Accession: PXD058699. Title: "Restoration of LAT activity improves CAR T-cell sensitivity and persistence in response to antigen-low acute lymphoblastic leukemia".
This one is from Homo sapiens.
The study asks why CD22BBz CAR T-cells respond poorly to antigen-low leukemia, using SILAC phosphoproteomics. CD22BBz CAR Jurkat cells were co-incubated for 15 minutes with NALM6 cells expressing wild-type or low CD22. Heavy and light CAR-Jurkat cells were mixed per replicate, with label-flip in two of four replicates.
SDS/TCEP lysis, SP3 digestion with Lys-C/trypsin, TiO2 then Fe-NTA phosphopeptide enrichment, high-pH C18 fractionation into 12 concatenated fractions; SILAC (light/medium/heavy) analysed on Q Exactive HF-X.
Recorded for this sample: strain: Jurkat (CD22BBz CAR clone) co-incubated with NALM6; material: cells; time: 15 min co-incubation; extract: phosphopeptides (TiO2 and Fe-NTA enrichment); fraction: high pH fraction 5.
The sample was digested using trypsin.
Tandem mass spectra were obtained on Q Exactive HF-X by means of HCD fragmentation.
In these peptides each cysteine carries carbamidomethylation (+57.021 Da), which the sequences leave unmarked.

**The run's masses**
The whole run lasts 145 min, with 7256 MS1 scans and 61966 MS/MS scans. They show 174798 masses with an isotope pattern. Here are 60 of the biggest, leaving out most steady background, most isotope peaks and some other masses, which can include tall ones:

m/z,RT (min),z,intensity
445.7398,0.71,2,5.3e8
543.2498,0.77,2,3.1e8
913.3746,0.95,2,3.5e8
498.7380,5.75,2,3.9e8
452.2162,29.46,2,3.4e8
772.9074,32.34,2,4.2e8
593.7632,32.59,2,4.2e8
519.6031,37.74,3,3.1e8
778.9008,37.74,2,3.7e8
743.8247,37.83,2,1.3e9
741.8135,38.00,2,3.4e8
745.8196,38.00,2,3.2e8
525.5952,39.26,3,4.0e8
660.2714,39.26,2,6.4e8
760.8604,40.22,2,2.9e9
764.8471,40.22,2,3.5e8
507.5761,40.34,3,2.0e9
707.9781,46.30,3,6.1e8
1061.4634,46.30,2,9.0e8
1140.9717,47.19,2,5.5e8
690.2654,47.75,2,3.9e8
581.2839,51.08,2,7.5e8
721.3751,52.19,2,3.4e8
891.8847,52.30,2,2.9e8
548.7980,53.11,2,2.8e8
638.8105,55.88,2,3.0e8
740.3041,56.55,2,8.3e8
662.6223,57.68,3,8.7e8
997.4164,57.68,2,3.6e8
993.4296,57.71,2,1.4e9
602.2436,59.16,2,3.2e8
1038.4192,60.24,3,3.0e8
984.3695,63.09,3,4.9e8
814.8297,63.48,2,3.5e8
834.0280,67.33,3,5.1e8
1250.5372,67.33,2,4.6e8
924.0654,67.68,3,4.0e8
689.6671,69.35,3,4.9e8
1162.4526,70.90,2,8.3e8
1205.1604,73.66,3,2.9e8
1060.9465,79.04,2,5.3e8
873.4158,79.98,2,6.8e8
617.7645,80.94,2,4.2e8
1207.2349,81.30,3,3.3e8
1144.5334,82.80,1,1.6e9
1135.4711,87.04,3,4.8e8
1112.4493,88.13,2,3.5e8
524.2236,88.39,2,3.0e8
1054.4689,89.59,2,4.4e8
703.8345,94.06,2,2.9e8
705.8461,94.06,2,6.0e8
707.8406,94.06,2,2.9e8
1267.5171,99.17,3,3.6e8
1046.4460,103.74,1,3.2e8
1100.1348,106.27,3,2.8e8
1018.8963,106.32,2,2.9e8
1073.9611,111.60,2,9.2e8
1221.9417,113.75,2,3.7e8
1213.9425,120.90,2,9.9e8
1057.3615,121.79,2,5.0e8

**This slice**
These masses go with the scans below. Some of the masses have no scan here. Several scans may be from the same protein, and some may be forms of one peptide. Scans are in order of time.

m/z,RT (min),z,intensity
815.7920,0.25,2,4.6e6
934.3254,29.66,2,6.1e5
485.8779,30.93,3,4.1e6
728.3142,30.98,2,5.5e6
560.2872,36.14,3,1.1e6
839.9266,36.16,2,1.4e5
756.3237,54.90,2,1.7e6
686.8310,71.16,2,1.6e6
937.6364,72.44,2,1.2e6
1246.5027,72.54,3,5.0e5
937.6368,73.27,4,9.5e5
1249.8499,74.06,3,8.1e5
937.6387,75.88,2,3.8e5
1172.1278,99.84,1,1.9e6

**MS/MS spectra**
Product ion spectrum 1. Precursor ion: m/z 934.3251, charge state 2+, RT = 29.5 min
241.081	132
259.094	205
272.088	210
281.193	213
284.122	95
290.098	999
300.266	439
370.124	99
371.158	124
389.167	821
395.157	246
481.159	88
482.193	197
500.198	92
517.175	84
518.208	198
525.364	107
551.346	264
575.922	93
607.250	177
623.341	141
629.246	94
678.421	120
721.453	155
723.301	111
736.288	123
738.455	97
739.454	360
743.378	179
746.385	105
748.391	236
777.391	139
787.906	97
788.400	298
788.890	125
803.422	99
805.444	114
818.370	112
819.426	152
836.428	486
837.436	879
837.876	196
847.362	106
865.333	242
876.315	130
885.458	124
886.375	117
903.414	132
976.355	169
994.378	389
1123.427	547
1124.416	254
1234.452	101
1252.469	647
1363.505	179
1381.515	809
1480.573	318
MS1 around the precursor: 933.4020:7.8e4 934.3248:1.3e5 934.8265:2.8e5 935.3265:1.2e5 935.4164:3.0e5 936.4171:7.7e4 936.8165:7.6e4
Leading candidate: K[+4.0251]DDEDEEEEEEVS[+79.9663]DS
Conf.: strong, 95%
From: Smad nuclear-interacting protein 1 (SNIP1, Q8TAD8)
Fragment matches: 241.081 (int(EE-H2O)), 259.094 (int(EE)), 290.098 (y3-H3PO4+), 389.167 (y4-H3PO4+), 517.175 (int(EEEE)), 518.208 (y5-H3PO4+), 607.250 (b5+), 736.288 (b6+), 865.333 (b7+), 976.355 (b8-H2O+), 994.378 (b8+), 1123.427 (b9+), 1234.452 (b10-H2O+), 1252.469 (b10+), 1363.505 (b11-H2O+), 1381.515 (b11+), 1480.573 (b12+)

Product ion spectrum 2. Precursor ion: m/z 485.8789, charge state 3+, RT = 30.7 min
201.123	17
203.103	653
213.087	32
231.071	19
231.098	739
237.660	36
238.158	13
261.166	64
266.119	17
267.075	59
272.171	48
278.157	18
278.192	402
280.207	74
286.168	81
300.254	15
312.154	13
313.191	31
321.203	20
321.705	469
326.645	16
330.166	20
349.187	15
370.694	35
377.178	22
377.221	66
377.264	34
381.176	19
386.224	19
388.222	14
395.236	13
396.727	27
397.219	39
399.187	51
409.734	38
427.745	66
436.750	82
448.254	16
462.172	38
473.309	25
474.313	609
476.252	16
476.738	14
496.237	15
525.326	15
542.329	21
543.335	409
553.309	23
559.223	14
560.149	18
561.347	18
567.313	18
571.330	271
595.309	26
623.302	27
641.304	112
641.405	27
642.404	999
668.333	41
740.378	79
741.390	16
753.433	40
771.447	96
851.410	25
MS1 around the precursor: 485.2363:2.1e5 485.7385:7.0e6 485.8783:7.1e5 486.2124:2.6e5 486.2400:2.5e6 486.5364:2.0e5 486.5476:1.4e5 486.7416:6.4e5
Leading candidate: no peptide assigned

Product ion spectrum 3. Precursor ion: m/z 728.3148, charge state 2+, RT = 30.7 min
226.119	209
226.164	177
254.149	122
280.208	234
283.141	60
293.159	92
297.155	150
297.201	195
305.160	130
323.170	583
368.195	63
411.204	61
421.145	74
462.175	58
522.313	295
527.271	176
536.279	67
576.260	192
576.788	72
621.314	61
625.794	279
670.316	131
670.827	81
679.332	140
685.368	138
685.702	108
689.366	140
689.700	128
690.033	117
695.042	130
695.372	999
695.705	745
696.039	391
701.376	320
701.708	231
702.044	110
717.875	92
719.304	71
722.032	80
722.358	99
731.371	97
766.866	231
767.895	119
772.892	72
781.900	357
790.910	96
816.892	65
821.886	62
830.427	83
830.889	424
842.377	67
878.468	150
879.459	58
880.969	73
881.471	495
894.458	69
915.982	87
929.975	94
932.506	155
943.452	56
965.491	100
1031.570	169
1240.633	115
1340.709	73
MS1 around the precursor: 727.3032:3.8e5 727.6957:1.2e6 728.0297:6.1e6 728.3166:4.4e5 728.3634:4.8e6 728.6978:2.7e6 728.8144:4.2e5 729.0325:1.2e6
Leading candidate: EGS[+79.9663]HSPLDSADVR[+6.0201]
Conf.: very weak, 35%
Runners-up: EGSHS[+79.9663]PLDSADVR[+6.0201] (very weak, 10%); something else (weak, 55%)
From: G-protein-signaling modulator 1 (GPSM1, Q86YR5), if the peptide is right
Fragment matches (best match): 280.208 (y2+), 536.279 (y5-NH3+), 679.332 (precursor-H3PO4++), 719.304 (precursor-H2O++), 878.468 (y8+), 965.491 (y9+)

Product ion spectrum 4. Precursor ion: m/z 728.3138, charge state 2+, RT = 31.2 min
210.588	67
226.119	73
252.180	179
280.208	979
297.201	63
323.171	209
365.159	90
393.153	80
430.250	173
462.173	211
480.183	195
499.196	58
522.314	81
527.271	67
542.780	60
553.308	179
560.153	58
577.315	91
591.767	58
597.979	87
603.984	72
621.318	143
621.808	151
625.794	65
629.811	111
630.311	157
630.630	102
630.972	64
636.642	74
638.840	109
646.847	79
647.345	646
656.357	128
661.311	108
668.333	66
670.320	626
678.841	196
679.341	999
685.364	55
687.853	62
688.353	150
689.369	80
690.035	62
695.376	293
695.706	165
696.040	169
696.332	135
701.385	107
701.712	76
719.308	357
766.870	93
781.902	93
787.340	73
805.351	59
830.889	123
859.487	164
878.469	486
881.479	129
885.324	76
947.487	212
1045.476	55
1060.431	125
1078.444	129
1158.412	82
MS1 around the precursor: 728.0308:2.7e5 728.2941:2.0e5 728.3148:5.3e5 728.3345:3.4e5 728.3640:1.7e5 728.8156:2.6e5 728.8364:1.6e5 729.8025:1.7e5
Leading candidate: EGSHS[+79.9663]PLDSADVR[+6.0201]
Conf.: very strong, 99%
From: G-protein-signaling modulator 1 (GPSM1, Q86YR5)
Fragment matches: 280.208 (y2+), 393.153 (b4-H2O+), 480.183 (b5-H3PO4+), 542.780 (y10-H3PO4++), 553.308 (y5+), 560.153 (b5-H2O+), 591.767 (y10++), 668.333 (y6+), 719.308 (precursor-H2O++), 805.351 (b8-H3PO4+), 878.469 (y8+), 885.324 (b8-H2O+), 947.487 (y9-H3PO4+), 1045.476 (y9+), 1078.444 (b11-H3PO4+), 1158.412 (b11-H2O+)

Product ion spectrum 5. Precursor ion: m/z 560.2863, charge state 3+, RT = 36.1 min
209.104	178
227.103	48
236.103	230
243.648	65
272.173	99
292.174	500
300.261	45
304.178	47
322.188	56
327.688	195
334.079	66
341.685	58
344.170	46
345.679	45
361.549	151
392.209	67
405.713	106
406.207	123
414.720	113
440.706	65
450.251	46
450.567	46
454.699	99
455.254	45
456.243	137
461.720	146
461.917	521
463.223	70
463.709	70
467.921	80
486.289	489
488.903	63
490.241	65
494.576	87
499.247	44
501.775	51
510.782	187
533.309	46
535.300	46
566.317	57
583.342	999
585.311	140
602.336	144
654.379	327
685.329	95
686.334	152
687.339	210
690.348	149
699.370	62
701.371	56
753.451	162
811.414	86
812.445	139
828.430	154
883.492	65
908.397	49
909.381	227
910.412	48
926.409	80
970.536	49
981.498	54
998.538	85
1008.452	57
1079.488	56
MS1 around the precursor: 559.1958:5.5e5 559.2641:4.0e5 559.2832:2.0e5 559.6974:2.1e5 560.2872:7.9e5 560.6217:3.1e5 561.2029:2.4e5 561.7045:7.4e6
Leading candidate: QER[+6.0201]LS[+79.9663]PEVAPPAHR[+6.0201]
Conf.: strong, 90%
From: Smad nuclear-interacting protein 1 (SNIP1, Q8TAD8)
Fragment matches: 209.104 (int(AH)), 227.103 (int(PE)), 243.648 (y4++), 292.174 (y5++), 414.720 (b7-H3PO4++), 454.699 (b7-H2O++), 463.709 (b7++), 486.289 (y4+), 566.317 (y5-NH3+), 583.342 (y5+), 602.336 (b5-H3PO4+), 654.379 (y6+), 753.451 (y7+), 828.430 (b7-H3PO4+), 908.397 (b7-H2O+), 909.381 (b7-NH3+), 926.409 (b7+), 998.538 (b9-H3PO4+), 1008.452 (b8-NH3+), 1079.488 (b9-NH3+)

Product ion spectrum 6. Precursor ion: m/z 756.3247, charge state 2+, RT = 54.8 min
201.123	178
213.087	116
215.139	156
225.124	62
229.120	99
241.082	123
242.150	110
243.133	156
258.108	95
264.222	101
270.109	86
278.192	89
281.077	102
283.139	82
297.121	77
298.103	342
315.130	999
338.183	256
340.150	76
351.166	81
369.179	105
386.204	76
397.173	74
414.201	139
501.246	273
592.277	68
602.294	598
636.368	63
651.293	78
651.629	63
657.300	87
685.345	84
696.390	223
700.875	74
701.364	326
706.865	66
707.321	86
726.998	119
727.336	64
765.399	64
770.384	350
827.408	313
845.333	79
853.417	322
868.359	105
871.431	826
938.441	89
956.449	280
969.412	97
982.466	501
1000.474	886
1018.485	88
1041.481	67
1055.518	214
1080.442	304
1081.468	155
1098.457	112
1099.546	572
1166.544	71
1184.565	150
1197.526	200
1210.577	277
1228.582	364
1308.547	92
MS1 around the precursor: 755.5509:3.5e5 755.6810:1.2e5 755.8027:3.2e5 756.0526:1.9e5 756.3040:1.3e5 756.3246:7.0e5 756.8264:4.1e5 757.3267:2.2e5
Leading candidate: GQEVETS[+79.9663]VTYYR
Conf.: very strong, 99%
From: Cytochrome b5 type B (CYB5B, O43169)
Fragment matches: 201.123 (int(VT)), 229.120 (int(EV)), 258.108 (int(QE)), 297.121 (b3-H2O+), 298.103 (b3-NH3+), 315.130 (b3+), 338.183 (y2+), 386.204 (a4+), 397.173 (b4-NH3+), 414.201 (b4+), 501.246 (y3+), 602.294 (y4+), 701.364 (y5+), 770.384 (y6-H3PO4+), 868.359 (y6+), 871.431 (y7-H3PO4+), 969.412 (y7+), 1000.474 (y8-H3PO4+), 1080.442 (y8-H2O+), 1098.457 (y8+), 1099.546 (y9-H3PO4+), 1197.526 (y9+), 1228.582 (y10-H3PO4+), 1308.547 (y10-H2O+)

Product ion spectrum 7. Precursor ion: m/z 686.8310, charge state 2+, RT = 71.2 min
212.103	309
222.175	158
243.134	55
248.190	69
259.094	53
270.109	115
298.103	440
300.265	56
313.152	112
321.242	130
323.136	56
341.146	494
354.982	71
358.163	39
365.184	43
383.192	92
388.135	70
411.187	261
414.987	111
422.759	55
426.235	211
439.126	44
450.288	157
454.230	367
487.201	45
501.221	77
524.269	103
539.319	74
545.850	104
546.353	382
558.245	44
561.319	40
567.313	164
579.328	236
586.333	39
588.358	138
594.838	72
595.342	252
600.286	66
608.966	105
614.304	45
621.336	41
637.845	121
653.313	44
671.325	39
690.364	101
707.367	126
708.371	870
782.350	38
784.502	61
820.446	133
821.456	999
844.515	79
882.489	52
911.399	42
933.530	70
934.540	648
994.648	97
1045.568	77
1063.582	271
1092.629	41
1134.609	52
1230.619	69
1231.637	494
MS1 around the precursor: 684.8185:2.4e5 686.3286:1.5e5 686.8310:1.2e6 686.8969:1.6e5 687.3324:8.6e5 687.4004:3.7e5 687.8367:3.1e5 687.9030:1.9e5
Leading candidate: AS[+79.9663]AELIEEEVAK[+4.0251]
Conf.: very strong, 99%
From: Histidine--tRNA ligase, cytoplasmic (HARS1, P12081)
Fragment matches: 212.103 (b3-H3PO4+), 222.175 (y2+), 243.134 (int(EL)), 259.094 (int(EE)), 321.242 (y3+), 341.146 (b4-H3PO4+), 358.163 (int(EEV)), 388.135 (int(EEE)), 439.126 (b4+), 450.288 (y4+), 454.230 (b5-H3PO4+), 487.201 (int(EEEV)), 501.221 (int(IEEE)), 561.319 (y5-H2O+), 567.313 (b6-H3PO4+), 579.328 (y5+), 637.845 (precursor-H3PO4++), 690.364 (y6-H2O+), 708.371 (y6+), 821.456 (y7+), 934.540 (y8+), 1045.568 (y9-H2O+), 1063.582 (y9+), 1134.609 (y10+)

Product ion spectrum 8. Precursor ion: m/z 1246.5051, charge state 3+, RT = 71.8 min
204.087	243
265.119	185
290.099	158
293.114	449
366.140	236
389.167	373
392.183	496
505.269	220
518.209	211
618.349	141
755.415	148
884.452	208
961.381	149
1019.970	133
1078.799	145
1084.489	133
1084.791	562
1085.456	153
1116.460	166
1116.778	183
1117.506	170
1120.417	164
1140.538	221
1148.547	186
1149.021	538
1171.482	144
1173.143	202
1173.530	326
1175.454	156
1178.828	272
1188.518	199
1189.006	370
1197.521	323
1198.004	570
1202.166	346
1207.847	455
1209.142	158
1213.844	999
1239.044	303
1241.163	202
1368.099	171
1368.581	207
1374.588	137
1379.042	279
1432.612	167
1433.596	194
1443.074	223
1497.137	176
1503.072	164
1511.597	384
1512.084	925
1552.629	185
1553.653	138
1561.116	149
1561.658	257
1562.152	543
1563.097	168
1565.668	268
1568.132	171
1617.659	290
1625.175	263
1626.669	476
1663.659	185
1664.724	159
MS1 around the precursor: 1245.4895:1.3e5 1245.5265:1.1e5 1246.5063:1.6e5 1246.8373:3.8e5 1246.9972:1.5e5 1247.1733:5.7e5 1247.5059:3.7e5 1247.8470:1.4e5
Leading candidate: EYVLLHESSDTSEIDRKDDEDEEEEEEVS[+79.9663]DS
Conf.: strong, 90%
Runners-up: EYVLLHESSDTSEIDRKDDEDEEEEEEVSDS[+79.9663] (very weak, 5%)
From: Smad nuclear-interacting protein 1 (SNIP1, Q8TAD8)
Fragment matches (best match): 265.119 (a2+), 290.099 (y3-H3PO4+), 293.114 (b2+), 389.167 (y4-H3PO4+), 392.183 (b3+), 505.269 (b4+), 518.209 (y5-H3PO4+), 618.349 (b5+), 755.415 (b6+), 884.452 (b7+), 961.381 (y16-H3PO4++), 1173.530 (b10+), 1213.844 (precursor-H3PO4+++), 1239.044 (b21++), 1368.099 (b23++), 1432.612 (b24++), 1443.074 (y25-H3PO4++), 1497.137 (b25++), 1511.597 (y26-H3PO4++), 1552.629 (b26-H2O++), 1561.658 (b26++), 1562.152 (b26++ isotope), 1568.132 (y27-H3PO4++), 1617.659 (b27-NH3++)

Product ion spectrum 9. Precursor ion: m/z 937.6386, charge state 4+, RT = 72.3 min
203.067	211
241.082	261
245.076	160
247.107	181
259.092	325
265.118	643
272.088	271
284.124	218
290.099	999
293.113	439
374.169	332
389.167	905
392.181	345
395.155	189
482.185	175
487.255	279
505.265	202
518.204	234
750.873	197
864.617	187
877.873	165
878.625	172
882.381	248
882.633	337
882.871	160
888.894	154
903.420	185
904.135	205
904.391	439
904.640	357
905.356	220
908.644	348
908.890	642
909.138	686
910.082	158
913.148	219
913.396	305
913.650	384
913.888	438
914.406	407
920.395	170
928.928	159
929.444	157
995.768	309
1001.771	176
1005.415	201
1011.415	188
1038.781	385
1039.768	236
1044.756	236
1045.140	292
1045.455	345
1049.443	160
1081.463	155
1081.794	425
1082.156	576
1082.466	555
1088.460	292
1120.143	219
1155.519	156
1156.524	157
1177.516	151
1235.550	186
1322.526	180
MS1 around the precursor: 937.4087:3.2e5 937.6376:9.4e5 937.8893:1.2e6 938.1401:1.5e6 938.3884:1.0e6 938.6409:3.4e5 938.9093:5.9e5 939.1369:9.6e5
Leading candidate: EYVLLHESSDTSEIDR[+6.0201]K[+4.0251]DDEDEEEEEEVS[+79.9663]DS
Conf.: very weak, 25%
Runners-up: EYVLLHES[+79.9663]SDTSEIDR[+6.0201]K[+4.0251]DDEDEEEEEEVSDS (very weak, 10%); EYVLLHESS[+79.9663]DTSEIDR[+6.0201]K[+4.0251]DDEDEEEEEEVSDS (very weak, 5%); EYVLLHESSDTSEIDR[+6.0201]K[+4.0251]DDEDEEEEEEVSDS[+79.9663] (very weak, 5%); something else (weak, 55%)
From: Smad nuclear-interacting protein 1 (SNIP1, Q8TAD8), if the peptide is right
Fragment matches (best match): 203.067 (y2-H2O+), 265.118 (a2+), 290.099 (y3-H3PO4+), 293.113 (b2+), 374.169 (b3-H2O+), 389.167 (y4-H3PO4+), 392.181 (b3+), 487.255 (b4-H2O+), 505.265 (b4+), 518.204 (y5-H3PO4+), 864.617 (y29++++), 913.148 (precursor-H3PO4++++), 913.396 (precursor-H3PO4++++ isotope), 913.650 (precursor-H3PO4++++ 2nd isotope), 1001.771 (b25+++), 1155.519 (b10-H2O+), 1156.524 (b10-H2O+ isotope), 1235.550 (b21-NH3++)

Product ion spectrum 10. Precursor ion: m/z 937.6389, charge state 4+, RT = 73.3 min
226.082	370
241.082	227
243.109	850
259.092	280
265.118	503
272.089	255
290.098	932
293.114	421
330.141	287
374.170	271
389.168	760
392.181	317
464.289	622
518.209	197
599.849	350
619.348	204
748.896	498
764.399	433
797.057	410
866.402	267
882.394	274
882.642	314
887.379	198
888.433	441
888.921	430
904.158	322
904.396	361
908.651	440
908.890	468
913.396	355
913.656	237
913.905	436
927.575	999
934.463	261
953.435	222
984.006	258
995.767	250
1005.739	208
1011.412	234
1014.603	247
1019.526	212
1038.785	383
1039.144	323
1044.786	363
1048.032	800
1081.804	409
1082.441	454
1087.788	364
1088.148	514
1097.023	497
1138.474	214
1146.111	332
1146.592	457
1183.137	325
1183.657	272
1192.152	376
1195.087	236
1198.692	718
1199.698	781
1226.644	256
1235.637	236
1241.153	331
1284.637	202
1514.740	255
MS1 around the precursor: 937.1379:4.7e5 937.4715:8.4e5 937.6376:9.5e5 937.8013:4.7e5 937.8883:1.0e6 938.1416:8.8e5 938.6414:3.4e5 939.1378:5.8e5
Leading candidate: EYVLLHESSDTSEIDR[+6.0201]K[+4.0251]DDEDEEEEEEVS[+79.9663]DS
Conf.: very weak, 20%
Runners-up: EYVLLHES[+79.9663]SDTSEIDR[+6.0201]K[+4.0251]DDEDEEEEEEVSDS (very weak, 10%); EYVLLHESSDTSEIDR[+6.0201]K[+4.0251]DDEDEEEEEEVSDS[+79.9663] (very weak, 10%); EYVLLHESS[+79.9663]DTSEIDR[+6.0201]K[+4.0251]DDEDEEEEEEVSDS (very weak, 5%); something else (weak, 55%)
From: Smad nuclear-interacting protein 1 (SNIP1, Q8TAD8), if the peptide is right
Fragment matches (best match): 265.118 (a2+), 290.098 (y3-H3PO4+), 293.114 (b2+), 374.170 (b3-H2O+), 389.168 (y4-H3PO4+), 392.181 (b3+), 518.209 (y5-H3PO4+), 1044.786 (b26+++), 1087.788 (b27+++)

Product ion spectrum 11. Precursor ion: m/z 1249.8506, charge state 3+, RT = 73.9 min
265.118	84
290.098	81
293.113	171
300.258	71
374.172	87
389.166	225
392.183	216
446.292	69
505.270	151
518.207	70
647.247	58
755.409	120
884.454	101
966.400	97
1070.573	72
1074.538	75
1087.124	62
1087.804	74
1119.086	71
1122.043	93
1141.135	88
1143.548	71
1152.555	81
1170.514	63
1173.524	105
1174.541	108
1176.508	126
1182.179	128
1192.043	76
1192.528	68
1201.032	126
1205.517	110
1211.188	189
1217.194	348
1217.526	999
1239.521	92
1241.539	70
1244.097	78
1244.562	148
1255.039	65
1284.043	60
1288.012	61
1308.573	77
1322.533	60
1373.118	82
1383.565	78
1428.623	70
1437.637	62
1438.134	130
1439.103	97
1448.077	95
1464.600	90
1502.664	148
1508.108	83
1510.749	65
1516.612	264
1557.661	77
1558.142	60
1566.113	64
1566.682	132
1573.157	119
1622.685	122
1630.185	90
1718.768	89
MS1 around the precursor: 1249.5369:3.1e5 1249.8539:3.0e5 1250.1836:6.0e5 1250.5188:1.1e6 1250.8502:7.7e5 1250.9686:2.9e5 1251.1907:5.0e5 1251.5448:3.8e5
Compared with scan 8, the neutral mass is about 10.04 Da heavier. The peaks in common include that scan's b2+, b3+, b4+, b6+, b7+ and b10+. Moved by the same mass, divided by the ion's charge: that scan's b23++ to 1373.118, b24++ to 1437.637, b26++ to 1566.682.
Leading candidate: EYVLLHESSDTSEIDR[+6.0201]K[+4.0251]DDEDEEEEEEVS[+79.9663]DS
Conf.: moderate, 80%
Runners-up: EYVLLHESSDTSEIDR[+6.0201]K[+4.0251]DDEDEEEEEEVSDS[+79.9663] (very weak, 20%)
From: Smad nuclear-interacting protein 1 (SNIP1, Q8TAD8)
Fragment matches (best match): 265.118 (a2+), 290.098 (y3-H3PO4+), 293.113 (b2+), 374.172 (b3-H2O+), 389.166 (y4-H3PO4+), 392.183 (b3+), 505.270 (b4+), 518.207 (y5-H3PO4+), 647.247 (y6-H3PO4+), 755.409 (b6+), 884.454 (b7+), 966.400 (y16-H3PO4++), 1122.043 (b19++), 1173.524 (b10+), 1217.194 (precursor-H3PO4+++), 1217.526 (precursor-H3PO4+++ isotope), 1288.012 (y21++), 1308.573 (b22++), 1373.118 (b23++), 1383.565 (y24-H3PO4++), 1428.623 (b24-H2O++), 1437.637 (b24++), 1438.134 (b24++ isotope), 1448.077 (y25-H3PO4++), 1516.612 (y26-H3PO4++), 1557.661 (b26-H2O++), 1558.142 (b26-NH3++), 1566.682 (b26++), 1573.157 (y27-H3PO4++), 1622.685 (b27-NH3++), 1718.768 (b15+)

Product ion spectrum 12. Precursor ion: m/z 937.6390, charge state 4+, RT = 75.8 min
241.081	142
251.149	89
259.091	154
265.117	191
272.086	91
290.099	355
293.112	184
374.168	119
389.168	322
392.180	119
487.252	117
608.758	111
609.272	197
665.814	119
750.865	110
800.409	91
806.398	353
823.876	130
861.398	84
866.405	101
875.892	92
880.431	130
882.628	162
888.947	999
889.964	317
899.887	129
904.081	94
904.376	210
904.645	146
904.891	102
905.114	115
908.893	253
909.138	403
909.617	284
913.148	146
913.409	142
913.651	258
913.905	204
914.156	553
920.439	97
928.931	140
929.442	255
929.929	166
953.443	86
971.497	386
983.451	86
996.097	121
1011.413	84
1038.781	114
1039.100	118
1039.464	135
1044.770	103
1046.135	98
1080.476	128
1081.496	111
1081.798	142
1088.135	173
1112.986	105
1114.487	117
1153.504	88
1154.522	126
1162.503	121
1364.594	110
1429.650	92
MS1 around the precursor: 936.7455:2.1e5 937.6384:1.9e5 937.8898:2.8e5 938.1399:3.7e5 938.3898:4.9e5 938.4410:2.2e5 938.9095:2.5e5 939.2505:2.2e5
Leading candidate: EYVLLHESSDTSEIDR[+6.0201]K[+4.0251]DDEDEEEEEEVS[+79.9663]DS
Conf.: very weak, 25%
Runners-up: EYVLLHESSDTSEIDR[+6.0201]K[+4.0251]DDEDEEEEEEVSDS[+79.9663] (very weak, 15%); something else (weak, 60%)
From: Smad nuclear-interacting protein 1 (SNIP1, Q8TAD8), if the peptide is right
Fragment matches (best match): 265.117 (a2+), 290.099 (y3-H3PO4+), 293.112 (b2+), 374.168 (b3-H2O+), 389.168 (y4-H3PO4+), 392.180 (b3+), 487.252 (b4-H2O+), 913.148 (precursor-H3PO4++++), 971.497 (b8+), 1044.770 (b26+++), 1364.594 (b23-NH3++)

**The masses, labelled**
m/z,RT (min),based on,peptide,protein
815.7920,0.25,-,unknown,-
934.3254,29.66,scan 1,K[+4.0251]DDEDEEEEEEVS[+79.9663]DS,SNIP1
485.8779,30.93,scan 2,unknown,-
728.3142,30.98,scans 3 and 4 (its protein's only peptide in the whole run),EGSHS[+79.9663]PLDSADVR[+6.0201],GPSM1 (rests on one peptide)
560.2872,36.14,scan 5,QER[+6.0201]LS[+79.9663]PEVAPPAHR[+6.0201],SNIP1
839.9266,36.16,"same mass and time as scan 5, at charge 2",QER[+6.0201]LS[+79.9663]PEVAPPAHR[+6.0201],SNIP1
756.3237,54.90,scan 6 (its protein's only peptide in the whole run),GQEVETS[+79.9663]VTYYR,CYB5B (rests on one peptide)
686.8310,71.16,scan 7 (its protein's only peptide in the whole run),AS[+79.9663]AELIEEEVAK[+4.0251],HARS1 (rests on one peptide)
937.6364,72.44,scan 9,EYVLLHESSDTSEIDR[+6.0201]K[+4.0251]DDEDEEEEEEVS[+79.9663]DS (only a guess),"SNIP1, if the peptide is right"
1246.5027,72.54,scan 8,EYVLLHESSDTSEIDRKDDEDEEEEEEVS[+79.9663]DS (site uncertain),SNIP1
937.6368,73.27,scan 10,EYVLLHESSDTSEIDR[+6.0201]K[+4.0251]DDEDEEEEEEVS[+79.9663]DS (only a guess),"SNIP1, if the peptide is right"
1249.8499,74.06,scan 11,EYVLLHESSDTSEIDR[+6.0201]K[+4.0251]DDEDEEEEEEVS[+79.9663]DS (site uncertain),SNIP1
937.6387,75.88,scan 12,EYVLLHESSDTSEIDR[+6.0201]K[+4.0251]DDEDEEEEEEVS[+79.9663]DS (only a guess),"SNIP1, if the peptide is right"
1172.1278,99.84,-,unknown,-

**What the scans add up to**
- Scans 1, 5, 8 and 11: 3 peptides of Smad nuclear-interacting protein 1 (SNIP1, Q8TAD8). These scans cover residues 31-44 and 366-396 of its 396 residues. Scans 9, 10 and 12 may belong here too.